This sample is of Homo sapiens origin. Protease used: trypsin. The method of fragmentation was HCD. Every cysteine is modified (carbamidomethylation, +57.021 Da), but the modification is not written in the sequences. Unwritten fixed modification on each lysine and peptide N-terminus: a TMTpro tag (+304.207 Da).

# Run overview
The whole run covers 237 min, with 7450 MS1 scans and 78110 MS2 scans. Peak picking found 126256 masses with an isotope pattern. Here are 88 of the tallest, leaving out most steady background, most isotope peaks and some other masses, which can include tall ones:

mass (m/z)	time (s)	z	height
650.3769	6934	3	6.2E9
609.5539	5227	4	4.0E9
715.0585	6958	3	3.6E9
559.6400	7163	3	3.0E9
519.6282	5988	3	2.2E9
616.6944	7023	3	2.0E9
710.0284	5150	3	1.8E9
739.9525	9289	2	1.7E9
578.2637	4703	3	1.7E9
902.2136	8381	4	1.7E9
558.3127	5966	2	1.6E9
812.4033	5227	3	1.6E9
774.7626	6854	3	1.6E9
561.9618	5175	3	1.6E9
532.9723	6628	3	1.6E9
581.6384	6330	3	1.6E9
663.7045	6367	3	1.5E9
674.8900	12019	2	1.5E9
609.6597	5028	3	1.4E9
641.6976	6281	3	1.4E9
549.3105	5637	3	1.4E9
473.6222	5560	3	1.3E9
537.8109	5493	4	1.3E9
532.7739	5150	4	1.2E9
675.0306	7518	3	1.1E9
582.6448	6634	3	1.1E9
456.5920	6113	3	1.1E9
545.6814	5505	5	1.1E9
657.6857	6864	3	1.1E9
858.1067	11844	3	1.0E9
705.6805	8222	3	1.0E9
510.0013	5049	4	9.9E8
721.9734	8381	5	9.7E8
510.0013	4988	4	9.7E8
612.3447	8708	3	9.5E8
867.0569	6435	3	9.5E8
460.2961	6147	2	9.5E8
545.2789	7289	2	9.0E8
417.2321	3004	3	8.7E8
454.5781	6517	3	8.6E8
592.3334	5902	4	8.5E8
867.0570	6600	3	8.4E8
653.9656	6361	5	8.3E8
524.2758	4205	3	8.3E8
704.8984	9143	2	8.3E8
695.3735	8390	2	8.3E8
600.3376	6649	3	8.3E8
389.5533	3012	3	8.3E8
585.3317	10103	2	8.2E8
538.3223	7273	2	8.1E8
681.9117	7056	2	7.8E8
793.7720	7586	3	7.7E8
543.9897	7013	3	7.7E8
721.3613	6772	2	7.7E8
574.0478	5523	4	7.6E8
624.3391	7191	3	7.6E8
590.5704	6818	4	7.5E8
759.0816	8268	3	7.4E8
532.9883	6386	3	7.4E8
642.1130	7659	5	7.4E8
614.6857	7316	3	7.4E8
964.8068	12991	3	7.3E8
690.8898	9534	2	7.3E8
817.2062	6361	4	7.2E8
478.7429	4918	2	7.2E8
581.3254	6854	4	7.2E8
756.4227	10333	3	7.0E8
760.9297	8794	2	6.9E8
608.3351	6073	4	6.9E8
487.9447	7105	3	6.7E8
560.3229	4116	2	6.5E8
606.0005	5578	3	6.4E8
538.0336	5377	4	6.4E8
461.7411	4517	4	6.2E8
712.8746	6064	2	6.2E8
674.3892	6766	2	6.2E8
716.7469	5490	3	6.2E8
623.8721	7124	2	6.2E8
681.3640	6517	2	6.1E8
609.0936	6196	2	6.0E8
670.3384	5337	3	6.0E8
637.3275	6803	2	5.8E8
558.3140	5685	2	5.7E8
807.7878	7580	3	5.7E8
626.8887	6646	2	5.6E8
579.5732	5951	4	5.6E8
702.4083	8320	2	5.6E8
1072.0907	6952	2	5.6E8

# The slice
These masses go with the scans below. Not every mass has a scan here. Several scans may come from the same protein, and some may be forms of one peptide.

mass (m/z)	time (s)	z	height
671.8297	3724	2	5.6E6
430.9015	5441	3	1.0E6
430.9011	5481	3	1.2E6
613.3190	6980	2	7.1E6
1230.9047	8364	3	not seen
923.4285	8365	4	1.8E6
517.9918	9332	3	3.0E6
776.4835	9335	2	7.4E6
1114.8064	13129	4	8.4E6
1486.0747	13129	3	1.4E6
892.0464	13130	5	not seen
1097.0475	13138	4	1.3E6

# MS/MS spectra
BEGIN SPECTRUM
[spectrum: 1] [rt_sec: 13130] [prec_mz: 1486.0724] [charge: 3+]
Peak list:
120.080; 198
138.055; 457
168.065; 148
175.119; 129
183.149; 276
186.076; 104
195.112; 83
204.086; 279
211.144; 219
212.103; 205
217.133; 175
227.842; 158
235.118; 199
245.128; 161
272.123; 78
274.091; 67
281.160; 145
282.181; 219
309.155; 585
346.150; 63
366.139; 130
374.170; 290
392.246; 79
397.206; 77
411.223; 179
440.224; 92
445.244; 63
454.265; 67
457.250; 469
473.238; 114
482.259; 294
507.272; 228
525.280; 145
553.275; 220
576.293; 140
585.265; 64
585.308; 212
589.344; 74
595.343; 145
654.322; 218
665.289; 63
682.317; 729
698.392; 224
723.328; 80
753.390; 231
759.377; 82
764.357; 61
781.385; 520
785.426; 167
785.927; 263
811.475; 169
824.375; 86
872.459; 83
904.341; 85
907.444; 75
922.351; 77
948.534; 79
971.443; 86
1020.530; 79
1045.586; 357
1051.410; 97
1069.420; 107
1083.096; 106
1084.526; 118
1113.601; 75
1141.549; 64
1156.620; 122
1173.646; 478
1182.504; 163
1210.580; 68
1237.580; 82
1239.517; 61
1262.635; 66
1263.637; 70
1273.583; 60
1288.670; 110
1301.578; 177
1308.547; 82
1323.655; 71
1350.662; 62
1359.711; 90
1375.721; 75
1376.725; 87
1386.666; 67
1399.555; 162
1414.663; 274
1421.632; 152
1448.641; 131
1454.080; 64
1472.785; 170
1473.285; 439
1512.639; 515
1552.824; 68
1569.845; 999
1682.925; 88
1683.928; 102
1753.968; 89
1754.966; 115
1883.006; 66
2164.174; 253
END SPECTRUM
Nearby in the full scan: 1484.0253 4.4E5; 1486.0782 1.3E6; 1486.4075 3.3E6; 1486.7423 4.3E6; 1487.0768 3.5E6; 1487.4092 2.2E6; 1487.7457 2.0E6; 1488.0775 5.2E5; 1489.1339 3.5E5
Peptide call: SDS(ph)M(ox)TFLGCIPPNPFEVPLAEAIPLADQPHLLQPNAR
Confidence in the match: 0.99
Peak identities: 120.080 [imm(F)] | 175.119 [y1] | 183.149 [internal IP-CO] | 195.112 [internal PP] | 211.144 [internal IP] | 212.103 [internal PN] | 217.133 [internal PF-CO] | 235.118 [internal PH] | 245.128 [internal PF] | 272.123 [internal AEA] | 282.181 [internal PLA] | 309.155 [internal PPN] | 374.170 [internal PFE] | 392.246 [b1] | 397.206 [internal PLAD] | 411.223 [internal PLAE] | 440.224 [y4-NH3] | 457.250 [y4] | 473.238 [internal PFEV] | 482.259 [internal PLAEA] | 507.272 [b2] | 553.275 [internal PPNPF] | 576.293 [b3-H3PO4] | 585.265 [internal PNPFE] | 585.308 [y5] | 589.344 [internal PHLLQ] | 595.343 [internal PLAEAI] | 682.317 [internal PPNPFE] | 698.392 [y6] | 723.328 [b4-H3PO4] | 785.426 [y14++] | 785.927 [y14++ isotope] | 811.475 [y7] | 824.375 [b5-H3PO4] | 904.341 [b5-H2O] | 922.351 [b5] | 948.534 [y8] | 971.443 [b6-H3PO4] | 1045.586 [y9] | 1051.410 [b6-H2O] | 1069.420 [b6] | 1084.526 [b7-H3PO4] | 1141.549 [b8-H3PO4] | 1156.620 [y10-NH3] | 1173.646 [y10] | 1182.504 [b7] | 1239.517 [b8] | 1288.670 [y11] | 1301.578 [b9-H3PO4] | 1359.711 [y12] | 1375.721 [y25++] | 1399.555 [b9] | 1414.663 [b10-H3PO4] | 1448.641 [b10-CH4SO] | 1472.785 [y13] | 1512.639 [b10] | 1552.824 [y14-NH3] | 1569.845 [y14] | 1682.925 [y15] | 1683.928 [y15 isotope] | 1753.968 [y16] | 1754.966 [y16 isotope] | 1883.006 [y17] | 2164.174 [y20]

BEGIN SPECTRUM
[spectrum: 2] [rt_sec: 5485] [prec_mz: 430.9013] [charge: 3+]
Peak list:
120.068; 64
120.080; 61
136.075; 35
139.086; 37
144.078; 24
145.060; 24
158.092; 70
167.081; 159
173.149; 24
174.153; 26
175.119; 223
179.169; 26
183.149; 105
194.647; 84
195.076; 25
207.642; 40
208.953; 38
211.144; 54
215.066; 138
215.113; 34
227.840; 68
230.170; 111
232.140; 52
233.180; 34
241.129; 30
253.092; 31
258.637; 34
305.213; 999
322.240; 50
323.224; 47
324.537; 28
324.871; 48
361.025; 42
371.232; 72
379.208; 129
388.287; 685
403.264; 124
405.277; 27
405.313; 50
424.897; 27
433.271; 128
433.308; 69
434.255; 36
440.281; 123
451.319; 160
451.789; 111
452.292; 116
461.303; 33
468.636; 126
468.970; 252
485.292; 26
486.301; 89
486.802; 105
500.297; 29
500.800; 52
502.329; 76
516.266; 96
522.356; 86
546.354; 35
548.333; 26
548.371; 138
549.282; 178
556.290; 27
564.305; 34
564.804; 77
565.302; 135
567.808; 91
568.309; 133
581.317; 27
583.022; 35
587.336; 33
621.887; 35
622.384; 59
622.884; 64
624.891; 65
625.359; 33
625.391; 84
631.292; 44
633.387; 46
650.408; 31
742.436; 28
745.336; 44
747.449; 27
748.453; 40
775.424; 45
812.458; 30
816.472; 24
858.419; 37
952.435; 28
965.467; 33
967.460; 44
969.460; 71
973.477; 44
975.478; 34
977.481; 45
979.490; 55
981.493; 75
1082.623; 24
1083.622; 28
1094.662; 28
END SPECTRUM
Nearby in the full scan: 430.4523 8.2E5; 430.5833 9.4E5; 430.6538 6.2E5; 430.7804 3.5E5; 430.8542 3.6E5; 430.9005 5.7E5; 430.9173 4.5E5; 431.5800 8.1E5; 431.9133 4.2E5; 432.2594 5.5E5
Peptide call: QLNN(deam)HFGR
Confidence in the match: 0.85
Peak identities: 120.080 [imm(F)] | 158.092 [y1-NH3] | 175.119 [y1] | 215.113 [y2-NH3] | 232.140 [y2] | 258.637 [y4++] | 305.213 [tag ion] | 379.208 [y3] | 405.277 [a1] | 424.897 [parent-H2O+++] | 433.271 [b1] | 516.266 [y4] | 546.354 [b2] | 631.292 [y5] | 745.336 [y6] | 775.424 [b4] | 858.419 [y7]

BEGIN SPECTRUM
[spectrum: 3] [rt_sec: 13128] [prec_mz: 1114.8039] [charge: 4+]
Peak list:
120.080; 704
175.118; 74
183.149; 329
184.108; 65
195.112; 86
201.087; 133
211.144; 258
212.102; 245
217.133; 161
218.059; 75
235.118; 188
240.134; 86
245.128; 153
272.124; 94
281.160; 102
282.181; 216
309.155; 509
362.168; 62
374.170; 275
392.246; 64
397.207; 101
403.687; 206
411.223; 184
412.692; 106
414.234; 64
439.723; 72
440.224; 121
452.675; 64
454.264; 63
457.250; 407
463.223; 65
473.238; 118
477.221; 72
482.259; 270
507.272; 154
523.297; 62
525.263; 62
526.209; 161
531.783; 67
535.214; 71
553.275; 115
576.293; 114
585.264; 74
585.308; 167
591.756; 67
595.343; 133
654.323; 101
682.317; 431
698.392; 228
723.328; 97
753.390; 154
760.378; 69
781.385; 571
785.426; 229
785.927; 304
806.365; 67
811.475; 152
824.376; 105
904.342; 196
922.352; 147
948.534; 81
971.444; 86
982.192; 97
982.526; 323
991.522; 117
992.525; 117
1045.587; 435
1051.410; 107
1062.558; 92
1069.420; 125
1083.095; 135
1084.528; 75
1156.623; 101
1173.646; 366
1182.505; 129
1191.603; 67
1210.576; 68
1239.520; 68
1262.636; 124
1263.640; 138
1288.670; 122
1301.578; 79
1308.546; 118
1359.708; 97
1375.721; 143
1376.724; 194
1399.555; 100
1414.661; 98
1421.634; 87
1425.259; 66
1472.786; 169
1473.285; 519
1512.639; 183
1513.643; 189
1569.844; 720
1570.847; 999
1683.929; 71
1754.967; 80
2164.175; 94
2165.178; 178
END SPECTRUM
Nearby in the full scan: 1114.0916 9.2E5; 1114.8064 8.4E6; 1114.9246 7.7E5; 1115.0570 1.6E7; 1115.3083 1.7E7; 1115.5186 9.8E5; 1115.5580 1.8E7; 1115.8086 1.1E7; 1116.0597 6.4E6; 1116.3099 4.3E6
Same neutral mass as scan 1, in a different charge state and at about the same time. The peaks in common include scan 1's y10, y11, y12, y13, y14, y14++, y20 and y25++.
Peptide call: SDS(ph)M(ox)TFLGCIPPNPFEVPLAEAIPLADQPHLLQPNAR
Confidence in the match: 0.99
Peak identities: 120.080 [imm(F)] | 175.118 [y1] | 272.124 [internal AEA] | 282.181 [internal PLA] | 309.155 [internal PPN] | 374.170 [internal PFE] | 392.246 [b1] | 397.207 [internal PLAD] | 411.223 [internal PLAE] | 440.224 [y4-NH3] | 457.250 [y4] | 473.238 [internal PFEV] | 482.259 [internal PLAEA] | 507.272 [b2] | 523.297 [y9++] | 525.263 [internal PLADQ] | 553.275 [internal PPNPF] | 576.293 [b3-H3PO4] | 585.264 [internal PNPFE] | 585.308 [y5] | 595.343 [internal PLAEAI] | 682.317 [internal PPNPFE] | 698.392 [y6] | 723.328 [b4-H3PO4] | 785.426 [y14++] | 785.927 [y14++ isotope] | 811.475 [y7] | 824.376 [b5-H3PO4] | 904.342 [b5-H2O] | 922.352 [b5] | 948.534 [y8] | 971.444 [b6-H3PO4] | 982.192 [y27+++] | 982.526 [y27+++ isotope] | 1045.587 [y9] | 1051.410 [b6-H2O] | 1069.420 [b6] | 1084.528 [b7-H3PO4] | 1156.623 [y10-NH3] | 1173.646 [y10] | 1182.505 [b7] | 1239.520 [b8] | 1288.670 [y11] | 1301.578 [b9-H3PO4] | 1359.708 [y12] | 1375.721 [y25++] | 1399.555 [b9] | 1414.661 [b10-H3PO4] | 1472.786 [y13] | 1512.639 [b10] | 1513.643 [b10 isotope] | 1569.844 [y14] | 1570.847 [y14 isotope] | 2164.175 [y20] | 2165.178 [y20 isotope]

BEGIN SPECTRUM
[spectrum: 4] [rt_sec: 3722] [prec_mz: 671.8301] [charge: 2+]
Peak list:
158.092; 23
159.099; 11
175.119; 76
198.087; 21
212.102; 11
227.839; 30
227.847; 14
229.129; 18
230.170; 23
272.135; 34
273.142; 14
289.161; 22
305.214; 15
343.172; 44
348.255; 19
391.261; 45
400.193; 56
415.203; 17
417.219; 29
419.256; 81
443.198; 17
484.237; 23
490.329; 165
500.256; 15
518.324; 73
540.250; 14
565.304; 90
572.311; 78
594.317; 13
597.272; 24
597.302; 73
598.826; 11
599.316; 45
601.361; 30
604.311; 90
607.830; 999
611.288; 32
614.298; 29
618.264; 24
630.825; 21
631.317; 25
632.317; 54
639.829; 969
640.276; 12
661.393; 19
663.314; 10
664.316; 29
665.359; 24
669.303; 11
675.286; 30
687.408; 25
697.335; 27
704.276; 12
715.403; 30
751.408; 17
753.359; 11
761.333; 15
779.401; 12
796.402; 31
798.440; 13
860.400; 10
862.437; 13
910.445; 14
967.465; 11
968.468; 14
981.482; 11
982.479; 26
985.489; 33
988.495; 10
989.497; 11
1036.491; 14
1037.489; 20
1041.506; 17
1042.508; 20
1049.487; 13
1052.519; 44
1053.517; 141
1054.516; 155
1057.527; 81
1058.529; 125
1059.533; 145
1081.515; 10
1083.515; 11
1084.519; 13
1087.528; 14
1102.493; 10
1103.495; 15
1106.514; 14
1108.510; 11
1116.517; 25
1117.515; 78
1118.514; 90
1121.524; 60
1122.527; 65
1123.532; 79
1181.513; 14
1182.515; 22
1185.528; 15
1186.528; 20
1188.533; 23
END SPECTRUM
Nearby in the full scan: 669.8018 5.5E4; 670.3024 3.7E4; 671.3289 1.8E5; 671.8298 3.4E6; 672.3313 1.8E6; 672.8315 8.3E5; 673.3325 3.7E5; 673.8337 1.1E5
Peptide call: NVM(ox)NM(ox)QNR
Confidence in the match: 0.99
Peak identities: 158.092 [y1-NH3] | 175.119 [y1] | 272.135 [y2-NH3] | 289.161 [y2] | 305.214 [tag ion] | 391.261 [a1] | 400.193 [y3-NH3] | 417.219 [y3] | 419.256 [b1] | 490.329 [a2] | 500.256 [y4-CH4SO] | 518.324 [b2] | 601.361 [b3-CH4SO] | 614.298 [y5-CH4SO] | 639.829 [parent-CH4SO++] | 663.314 [parent-NH3++] | 665.359 [b3] | 715.403 [b4-CH4SO] | 751.408 [a4] | 761.333 [y6-CH4SO] | 779.401 [b4] | 860.400 [y7-CH4SO] | 862.437 [b5-CH4SO] | 1036.491 [b6-H2O]

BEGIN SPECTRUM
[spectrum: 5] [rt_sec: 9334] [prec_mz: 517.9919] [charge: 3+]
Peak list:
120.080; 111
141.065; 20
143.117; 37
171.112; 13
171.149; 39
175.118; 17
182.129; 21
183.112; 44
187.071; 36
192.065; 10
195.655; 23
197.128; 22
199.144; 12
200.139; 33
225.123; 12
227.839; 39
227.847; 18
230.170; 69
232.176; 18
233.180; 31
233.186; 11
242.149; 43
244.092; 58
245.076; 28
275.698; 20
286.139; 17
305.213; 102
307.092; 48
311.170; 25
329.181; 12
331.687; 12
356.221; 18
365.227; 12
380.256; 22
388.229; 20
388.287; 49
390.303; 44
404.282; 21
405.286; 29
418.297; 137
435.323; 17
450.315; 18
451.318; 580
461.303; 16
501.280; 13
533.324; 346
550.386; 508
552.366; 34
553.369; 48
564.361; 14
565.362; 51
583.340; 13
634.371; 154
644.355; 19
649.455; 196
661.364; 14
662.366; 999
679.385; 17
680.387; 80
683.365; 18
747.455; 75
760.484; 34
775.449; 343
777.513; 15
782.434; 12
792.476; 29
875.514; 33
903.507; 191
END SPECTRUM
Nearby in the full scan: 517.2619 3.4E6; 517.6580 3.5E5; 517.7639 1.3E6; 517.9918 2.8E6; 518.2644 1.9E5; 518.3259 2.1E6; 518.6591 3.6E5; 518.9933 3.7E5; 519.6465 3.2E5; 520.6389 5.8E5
Peptide call: IDELQVVK
Confidence in the match: 0.99
Peak identities: 171.149 [internal VV-CO] | 199.144 [internal VV] | 242.149 [internal LQ] | 245.076 [internal DE] | 275.698 [y2++] | 305.213 [tag ion] | 390.303 [a1] | 418.297 [b1] | 451.318 [y1] | 533.324 [b2] | 550.386 [y2] | 634.371 [a3] | 644.355 [b3-H2O] | 649.455 [y3] | 662.366 [b3] | 747.455 [a4] | 760.484 [y4-NH3] | 775.449 [b4] | 777.513 [y4] | 875.514 [a5] | 903.507 [b5]

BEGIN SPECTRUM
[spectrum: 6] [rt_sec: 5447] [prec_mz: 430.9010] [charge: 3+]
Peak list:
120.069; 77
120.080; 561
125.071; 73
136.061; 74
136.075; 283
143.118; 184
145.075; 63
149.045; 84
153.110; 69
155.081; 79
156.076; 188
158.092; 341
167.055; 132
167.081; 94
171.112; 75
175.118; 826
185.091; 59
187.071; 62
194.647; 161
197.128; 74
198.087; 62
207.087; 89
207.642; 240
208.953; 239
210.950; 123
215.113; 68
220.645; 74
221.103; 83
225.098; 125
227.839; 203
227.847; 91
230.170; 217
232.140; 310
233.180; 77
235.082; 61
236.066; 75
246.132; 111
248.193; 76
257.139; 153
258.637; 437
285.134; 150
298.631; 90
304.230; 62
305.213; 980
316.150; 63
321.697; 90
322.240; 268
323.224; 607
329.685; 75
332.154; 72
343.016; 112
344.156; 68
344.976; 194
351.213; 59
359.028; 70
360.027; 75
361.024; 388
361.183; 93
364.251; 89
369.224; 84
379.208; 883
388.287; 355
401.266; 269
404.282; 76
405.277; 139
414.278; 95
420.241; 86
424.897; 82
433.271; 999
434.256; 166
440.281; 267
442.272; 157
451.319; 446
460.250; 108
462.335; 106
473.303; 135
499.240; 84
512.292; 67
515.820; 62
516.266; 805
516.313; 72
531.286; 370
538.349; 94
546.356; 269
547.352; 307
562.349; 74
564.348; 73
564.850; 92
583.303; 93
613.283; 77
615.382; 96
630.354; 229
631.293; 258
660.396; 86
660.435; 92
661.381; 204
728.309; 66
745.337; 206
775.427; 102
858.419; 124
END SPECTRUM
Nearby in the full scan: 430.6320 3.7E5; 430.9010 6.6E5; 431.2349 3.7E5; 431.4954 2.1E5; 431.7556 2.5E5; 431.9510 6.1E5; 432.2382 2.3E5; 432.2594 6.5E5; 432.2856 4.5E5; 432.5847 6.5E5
Same precursor as scan 2. Shared peaks include scan 2's y1, y2, y3, y4, y4++, y5, y6 and y7.
Peptide call: QLNN(deam)HFGR
Confidence in the match: 0.98
Peak identities: 120.080 [imm(F)] | 158.092 [y1-NH3] | 175.118 [y1] | 215.113 [y2-NH3] | 232.140 [y2] | 258.637 [y4++] | 305.213 [tag ion] | 316.150 [y5++] | 379.208 [y3] | 405.277 [a1] | 424.897 [parent-H2O+++] | 433.271 [b1] | 499.240 [y4-NH3] | 516.266 [y4] | 546.356 [b2] | 631.293 [y5] | 660.396 [b3] | 728.309 [y6-NH3] | 745.337 [y6] | 775.427 [b4] | 858.419 [y7]

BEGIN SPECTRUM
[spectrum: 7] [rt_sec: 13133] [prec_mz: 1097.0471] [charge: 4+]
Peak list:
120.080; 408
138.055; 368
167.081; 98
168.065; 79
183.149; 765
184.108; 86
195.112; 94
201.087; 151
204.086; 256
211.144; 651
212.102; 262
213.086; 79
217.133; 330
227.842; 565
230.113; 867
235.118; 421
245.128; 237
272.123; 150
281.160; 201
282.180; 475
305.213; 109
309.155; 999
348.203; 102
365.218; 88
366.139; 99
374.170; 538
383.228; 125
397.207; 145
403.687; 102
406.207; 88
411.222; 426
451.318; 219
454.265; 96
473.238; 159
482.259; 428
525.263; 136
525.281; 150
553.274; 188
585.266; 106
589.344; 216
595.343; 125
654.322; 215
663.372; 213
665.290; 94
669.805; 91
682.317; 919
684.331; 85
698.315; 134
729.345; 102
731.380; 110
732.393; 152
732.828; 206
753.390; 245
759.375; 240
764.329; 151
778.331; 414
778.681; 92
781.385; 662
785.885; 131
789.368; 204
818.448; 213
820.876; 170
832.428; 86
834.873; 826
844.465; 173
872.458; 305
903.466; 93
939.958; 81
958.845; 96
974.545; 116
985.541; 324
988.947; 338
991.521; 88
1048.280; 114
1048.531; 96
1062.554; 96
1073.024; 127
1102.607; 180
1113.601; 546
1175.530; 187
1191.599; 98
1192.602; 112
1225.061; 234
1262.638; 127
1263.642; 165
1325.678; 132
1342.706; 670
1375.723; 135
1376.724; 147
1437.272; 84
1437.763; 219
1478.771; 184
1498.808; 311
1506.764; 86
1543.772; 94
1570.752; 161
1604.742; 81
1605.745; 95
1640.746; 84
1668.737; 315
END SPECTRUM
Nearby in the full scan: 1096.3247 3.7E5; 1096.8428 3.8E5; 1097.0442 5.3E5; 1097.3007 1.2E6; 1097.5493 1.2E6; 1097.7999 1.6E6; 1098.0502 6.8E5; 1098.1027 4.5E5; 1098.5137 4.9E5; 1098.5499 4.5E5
Peptide call: RSDS(ph)M(ox)TFLGCIPPNPFEVPLAEAIPLADQPHLLQPN
Confidence in the match: 0.55
Not ruled out: RSDSM(ox)T(ph)FLGCIPPNPFEVPLAEAIPLADQPHLLQPN, 0.30
The doubt is over which residue is modified.
Peak identities (best match): 120.080 [imm(F)] | 212.102 [y2-H2O] | 213.086 [y2-NH3] | 230.113 [y2] | 272.123 [internal AEA] | 282.180 [internal PLA] | 305.213 [tag ion] | 309.155 [internal PPN] | 348.203 [internal PHL] | 374.170 [internal PFE] | 397.207 [internal PLAD] | 406.207 [internal PPNP] | 411.222 [internal PLAE] | 473.238 [internal PFEV] | 482.259 [internal PLAEA] | 525.263 [internal PLADQ] | 553.274 [internal PPNPF] | 585.266 [internal PNPFE] | 589.344 [internal PHLLQ] | 595.343 [internal PLAEAI] | 663.372 [b3] | 669.805 [b8++] | 682.317 [internal PPNPFE] | 684.331 [internal PNPFEV] | 698.315 [b9++] | 729.345 [b10-H3PO4++] | 732.393 [b4-H3PO4] | 778.331 [b10++] | 785.885 [b11-H3PO4++] | 818.448 [y7] | 834.873 [b11++] | 939.958 [b14-H3PO4++] | 988.947 [b14++] | 1175.530 [b17++] | 1225.061 [b18++] | 1325.678 [y12-NH3] | 1342.706 [y12] | 1570.752 [b25++] | 1604.742 [b11-CH4SO] | 1605.745 [b11-CH4SO isotope] | 1640.746 [a11] | 1668.737 [b11]

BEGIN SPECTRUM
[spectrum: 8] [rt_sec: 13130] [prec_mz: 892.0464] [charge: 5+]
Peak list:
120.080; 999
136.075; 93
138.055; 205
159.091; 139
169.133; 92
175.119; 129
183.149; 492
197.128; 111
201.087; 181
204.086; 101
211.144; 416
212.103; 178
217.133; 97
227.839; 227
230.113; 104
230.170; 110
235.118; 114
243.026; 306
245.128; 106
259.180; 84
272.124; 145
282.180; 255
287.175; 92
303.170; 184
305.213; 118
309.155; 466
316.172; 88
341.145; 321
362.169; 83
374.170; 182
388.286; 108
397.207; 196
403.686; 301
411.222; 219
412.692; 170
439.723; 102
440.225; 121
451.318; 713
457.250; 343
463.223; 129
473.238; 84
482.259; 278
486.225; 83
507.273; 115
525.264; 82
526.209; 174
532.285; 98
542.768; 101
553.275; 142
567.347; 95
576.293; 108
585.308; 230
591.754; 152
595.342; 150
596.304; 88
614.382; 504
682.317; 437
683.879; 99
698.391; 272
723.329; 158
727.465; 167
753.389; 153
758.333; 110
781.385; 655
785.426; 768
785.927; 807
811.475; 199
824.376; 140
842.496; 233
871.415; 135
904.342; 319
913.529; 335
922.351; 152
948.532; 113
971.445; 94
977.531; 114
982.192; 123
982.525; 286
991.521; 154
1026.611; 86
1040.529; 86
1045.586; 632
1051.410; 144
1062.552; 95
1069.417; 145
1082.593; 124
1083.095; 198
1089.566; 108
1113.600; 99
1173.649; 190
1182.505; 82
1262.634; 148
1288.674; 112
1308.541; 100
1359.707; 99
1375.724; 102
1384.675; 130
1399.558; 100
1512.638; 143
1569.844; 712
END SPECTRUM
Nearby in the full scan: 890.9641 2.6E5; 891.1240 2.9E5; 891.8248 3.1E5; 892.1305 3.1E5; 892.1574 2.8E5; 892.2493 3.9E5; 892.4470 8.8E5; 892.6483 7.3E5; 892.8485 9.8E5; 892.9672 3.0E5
The same neutral mass as scan 1, in a different charge state and at about the same time. Recurring here: scan 1's y8, y9, y10, y11, y12, y14, y14++ and y25++.
Peptide call: SDS(ph)M(ox)TFLGCIPPNPFEVPLAEAIPLADQPHLLQPNAR
Confidence in the match: 0.98
Peak identities: 120.080 [imm(F)] | 175.119 [y1] | 272.124 [internal AEA] | 282.180 [internal PLA] | 305.213 [tag ion] | 309.155 [internal PPN] | 341.145 [internal DQP] | 374.170 [internal PFE] | 397.207 [internal PLAD] | 411.222 [internal PLAE] | 440.225 [y4-NH3] | 457.250 [y4] | 473.238 [internal PFEV] | 482.259 [internal PLAEA] | 507.273 [b2] | 525.264 [internal PLADQ] | 553.275 [internal PPNPF] | 576.293 [b3-H3PO4] | 585.308 [y5] | 595.342 [internal PLAEAI] | 682.317 [internal PPNPFE] | 698.391 [y6] | 723.329 [b4-H3PO4] | 785.426 [y14++] | 785.927 [y14++ isotope] | 811.475 [y7] | 824.376 [b5-H3PO4] | 904.342 [b5-H2O] | 922.351 [b5] | 948.532 [y8] | 971.445 [b6-H3PO4] | 977.531 [y18++] | 982.192 [y27+++] | 982.525 [y27+++ isotope] | 1045.586 [y9] | 1051.410 [b6-H2O] | 1069.417 [b6] | 1082.593 [y20++] | 1083.095 [y20++ isotope] | 1173.649 [y10] | 1182.505 [b7] | 1288.674 [y11] | 1359.707 [y12] | 1375.724 [y25++] | 1399.558 [b9] | 1512.638 [b10] | 1569.844 [y14]

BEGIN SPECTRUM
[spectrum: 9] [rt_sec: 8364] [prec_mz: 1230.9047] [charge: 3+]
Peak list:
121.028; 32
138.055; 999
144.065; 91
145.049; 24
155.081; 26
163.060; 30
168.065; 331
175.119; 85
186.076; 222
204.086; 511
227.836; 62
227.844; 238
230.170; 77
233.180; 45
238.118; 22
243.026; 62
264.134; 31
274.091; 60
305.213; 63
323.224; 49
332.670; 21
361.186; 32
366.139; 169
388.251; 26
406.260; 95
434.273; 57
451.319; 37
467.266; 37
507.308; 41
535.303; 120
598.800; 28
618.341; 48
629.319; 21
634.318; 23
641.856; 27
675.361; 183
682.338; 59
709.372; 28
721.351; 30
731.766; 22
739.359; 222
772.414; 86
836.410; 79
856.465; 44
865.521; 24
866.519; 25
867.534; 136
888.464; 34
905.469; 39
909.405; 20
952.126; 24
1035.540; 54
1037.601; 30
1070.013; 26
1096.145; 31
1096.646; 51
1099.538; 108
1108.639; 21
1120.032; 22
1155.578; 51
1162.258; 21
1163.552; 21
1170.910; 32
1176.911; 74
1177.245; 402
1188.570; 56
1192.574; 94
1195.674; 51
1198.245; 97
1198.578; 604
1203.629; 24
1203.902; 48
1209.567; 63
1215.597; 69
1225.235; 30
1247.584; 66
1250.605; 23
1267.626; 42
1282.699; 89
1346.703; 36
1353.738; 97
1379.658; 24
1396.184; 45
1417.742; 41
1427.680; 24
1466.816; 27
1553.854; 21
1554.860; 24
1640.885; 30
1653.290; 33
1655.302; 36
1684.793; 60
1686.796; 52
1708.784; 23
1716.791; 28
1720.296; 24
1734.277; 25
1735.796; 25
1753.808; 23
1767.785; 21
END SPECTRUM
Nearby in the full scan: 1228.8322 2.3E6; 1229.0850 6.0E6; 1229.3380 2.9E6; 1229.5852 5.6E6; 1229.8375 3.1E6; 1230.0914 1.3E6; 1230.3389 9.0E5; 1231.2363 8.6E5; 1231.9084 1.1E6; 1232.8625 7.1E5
Peptide call: TEM(ox)GPPPS(ph)PASTCSDASSIASSASM(ox)PYKR
Confidence in the match: 0.90
Peak identities: 175.119 [y1] | 305.213 [tag ion] | 406.260 [b1] | 434.273 [y4++] | 507.308 [a2] | 535.303 [b2] | 618.341 [b3-CH4SO] | 675.361 [b4-CH4SO] | 682.338 [b3] | 709.372 [y10++] | 721.351 [b4-H2O] | 739.359 [b4] | 772.414 [b5-CH4SO] | 836.410 [b5] | 856.465 [y14-CH4SO++] | 867.534 [y4] | 888.464 [y14++] | 1037.601 [y6-CH4SO] | 1099.538 [b8-H3PO4] | 1108.639 [y7-CH4SO] | 1120.032 [y18++] | 1163.552 [y19++] | 1195.674 [y8-CH4SO] | 1198.245 [parent-H3PO4+++] | 1209.567 [parent-CH4SO+++] | 1215.597 [y21-CH4SO++] | 1225.235 [parent-NH3+++] | 1247.584 [y21++] | 1267.626 [b10-H3PO4] | 1282.699 [y9-CH4SO] | 1346.703 [y9] | 1353.738 [y10-CH4SO] | 1417.742 [y10] | 1427.680 [y25-H3PO4++] | 1466.816 [y11-CH4SO] | 1553.854 [y12-CH4SO] | 1554.860 [y12-CH4SO isotope] | 1640.885 [y13-CH4SO]

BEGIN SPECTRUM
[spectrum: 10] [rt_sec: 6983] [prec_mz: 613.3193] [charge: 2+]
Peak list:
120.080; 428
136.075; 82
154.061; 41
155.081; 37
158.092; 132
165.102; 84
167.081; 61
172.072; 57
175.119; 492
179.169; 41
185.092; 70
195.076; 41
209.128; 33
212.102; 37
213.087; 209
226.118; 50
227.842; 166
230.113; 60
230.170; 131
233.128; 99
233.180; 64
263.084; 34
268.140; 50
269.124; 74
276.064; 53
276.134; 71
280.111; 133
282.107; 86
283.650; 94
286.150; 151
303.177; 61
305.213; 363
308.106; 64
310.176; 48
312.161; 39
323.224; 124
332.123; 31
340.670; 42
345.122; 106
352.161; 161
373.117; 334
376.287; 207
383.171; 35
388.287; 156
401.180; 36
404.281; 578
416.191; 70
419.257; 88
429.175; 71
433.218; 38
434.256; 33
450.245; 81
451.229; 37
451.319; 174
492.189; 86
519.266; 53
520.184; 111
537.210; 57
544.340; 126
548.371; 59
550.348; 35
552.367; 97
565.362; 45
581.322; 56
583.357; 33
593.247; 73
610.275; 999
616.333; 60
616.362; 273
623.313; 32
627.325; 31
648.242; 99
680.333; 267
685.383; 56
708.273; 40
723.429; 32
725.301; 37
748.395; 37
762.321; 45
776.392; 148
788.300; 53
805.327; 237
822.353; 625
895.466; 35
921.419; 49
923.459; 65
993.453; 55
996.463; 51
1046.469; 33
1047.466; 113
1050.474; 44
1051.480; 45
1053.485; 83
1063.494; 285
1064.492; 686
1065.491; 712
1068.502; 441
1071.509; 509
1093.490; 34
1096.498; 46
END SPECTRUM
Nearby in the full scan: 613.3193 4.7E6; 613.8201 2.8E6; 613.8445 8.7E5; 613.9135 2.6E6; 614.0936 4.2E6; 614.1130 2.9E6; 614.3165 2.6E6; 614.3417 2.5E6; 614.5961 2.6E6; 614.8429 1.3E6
Peptide call: VPDCFQR
Confidence in the match: 0.99
Peak identities: 120.080 [imm(F)] | 158.092 [y1-NH3] | 175.119 [y1] | 286.150 [y2-NH3] | 303.177 [y2] | 305.213 [tag ion] | 373.117 [internal PDC] | 376.287 [a1] | 404.281 [b1] | 433.218 [y3-NH3] | 450.245 [y3] | 520.184 [internal PDCF] | 593.247 [y4-NH3] | 610.275 [y4] | 616.362 [b3] | 648.242 [internal PDCFQ] | 708.273 [y5-NH3] | 725.301 [y5] | 748.395 [a4] | 776.392 [b4] | 805.327 [y6-NH3] | 822.353 [y6] | 895.466 [a5] | 923.459 [b5]

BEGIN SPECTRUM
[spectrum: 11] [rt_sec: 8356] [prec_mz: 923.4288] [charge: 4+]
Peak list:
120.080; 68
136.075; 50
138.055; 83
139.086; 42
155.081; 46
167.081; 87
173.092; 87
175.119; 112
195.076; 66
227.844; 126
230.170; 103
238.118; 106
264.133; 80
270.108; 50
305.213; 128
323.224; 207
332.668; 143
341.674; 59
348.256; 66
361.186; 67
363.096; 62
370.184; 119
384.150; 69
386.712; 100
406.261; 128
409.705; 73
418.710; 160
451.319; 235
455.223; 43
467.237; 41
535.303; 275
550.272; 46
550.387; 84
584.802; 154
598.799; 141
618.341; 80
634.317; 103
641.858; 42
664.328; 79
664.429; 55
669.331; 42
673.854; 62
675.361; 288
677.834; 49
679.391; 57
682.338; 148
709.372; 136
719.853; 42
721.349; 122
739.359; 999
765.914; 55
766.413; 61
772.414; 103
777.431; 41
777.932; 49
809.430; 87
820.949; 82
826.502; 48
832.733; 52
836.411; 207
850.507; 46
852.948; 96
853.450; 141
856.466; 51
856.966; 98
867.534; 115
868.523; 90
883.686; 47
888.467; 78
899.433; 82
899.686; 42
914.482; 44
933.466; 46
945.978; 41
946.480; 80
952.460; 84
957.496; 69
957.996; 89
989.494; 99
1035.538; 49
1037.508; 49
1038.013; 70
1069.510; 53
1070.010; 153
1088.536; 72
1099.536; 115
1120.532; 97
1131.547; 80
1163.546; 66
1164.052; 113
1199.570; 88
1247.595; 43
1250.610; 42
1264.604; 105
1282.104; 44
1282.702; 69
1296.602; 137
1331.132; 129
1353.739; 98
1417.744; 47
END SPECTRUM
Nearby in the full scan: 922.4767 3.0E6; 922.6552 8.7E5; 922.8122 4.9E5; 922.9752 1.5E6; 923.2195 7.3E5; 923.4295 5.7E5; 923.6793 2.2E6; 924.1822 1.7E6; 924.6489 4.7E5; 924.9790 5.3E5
Same neutral mass as scan 9, in a different charge state and at about the same time. Recurring here: that scan's b5, y1, y4, y10, y10++, y14++, y19++ and y21++.
Peptide call: TEM(ox)GPPPS(ph)PASTCSDASSIASSASM(ox)PYKR
Confidence in the match: 0.99
Peak identities: 136.075 [imm(Y)] | 175.119 [y1] | 305.213 [tag ion] | 363.096 [internal CSD] | 406.261 [b1] | 535.303 [b2] | 618.341 [b3-CH4SO] | 641.858 [y9-CH4SO++] | 664.328 [b3-H2O] | 673.854 [y9++] | 675.361 [b4-CH4SO] | 682.338 [b3] | 709.372 [y10++] | 721.349 [b4-H2O] | 739.359 [b4] | 765.914 [y11++] | 766.413 [y11++ isotope] | 772.414 [b5-CH4SO] | 777.431 [y12-CH4SO++] | 777.932 [y12-CH4SO++ isotope] | 809.430 [y12++] | 820.949 [y13-CH4SO++] | 836.411 [b5] | 850.507 [y4-NH3] | 852.948 [y13++] | 853.450 [y13++ isotope] | 856.466 [y14-CH4SO++] | 856.966 [y14-CH4SO++ isotope] | 867.534 [y4] | 888.467 [y14++] | 933.466 [b6] | 945.978 [y15++] | 946.480 [y15++ isotope] | 957.496 [y16-CH4SO++] | 957.996 [y16-CH4SO++ isotope] | 989.494 [y16++] | 1037.508 [y17-CH4SO++] | 1038.013 [y17-CH4SO++ isotope] | 1069.510 [y17++] | 1099.536 [b8-H3PO4] | 1131.547 [y19-CH4SO++] | 1163.546 [y19++] | 1164.052 [y19++ isotope] | 1247.595 [y21++] | 1282.104 [y22-H3PO4++] | 1282.702 [y9-CH4SO] | 1353.739 [y10-CH4SO] | 1417.744 [y10]

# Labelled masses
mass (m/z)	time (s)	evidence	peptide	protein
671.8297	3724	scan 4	NVM(ox)NM(ox)QNR	UBR5
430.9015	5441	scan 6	QLNN(deam)HFGR	UBR5
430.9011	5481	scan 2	QLNN(deam)HFGR	UBR5
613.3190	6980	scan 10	VPDCFQR	UBR5
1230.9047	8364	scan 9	TEM(ox)GPPPS(ph)PASTCSDASSIASSASM(ox)PYKR	UBR5
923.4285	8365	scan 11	TEM(ox)GPPPS(ph)PASTCSDASSIASSASM(ox)PYKR	UBR5
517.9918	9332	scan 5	IDELQVVK	UBR5
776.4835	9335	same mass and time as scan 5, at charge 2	IDELQVVK	UBR5
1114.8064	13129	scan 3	SDS(ph)M(ox)TFLGCIPPNPFEVPLAEAIPLADQPHLLQPNAR	UBR5
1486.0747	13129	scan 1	SDS(ph)M(ox)TFLGCIPPNPFEVPLAEAIPLADQPHLLQPNAR	UBR5
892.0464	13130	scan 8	SDS(ph)M(ox)TFLGCIPPNPFEVPLAEAIPLADQPHLLQPNAR	UBR5
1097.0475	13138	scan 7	RSDS(ph)M(ox)TFLGCIPPNPFEVPLAEAIPLADQPHLLQPN (site uncertain)	UBR5

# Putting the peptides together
- Scans 1, 2, 3, 4, 5, 6, 7, 8, 9, 10 and 11: 7 peptides of E3 ubiquitin-protein ligase UBR5 (UBR5, O95071). These scans cover residues 605-633, 713-720, 727-733, 2025-2062, 2110-2117 and 2258-2265 of its 2799 residues.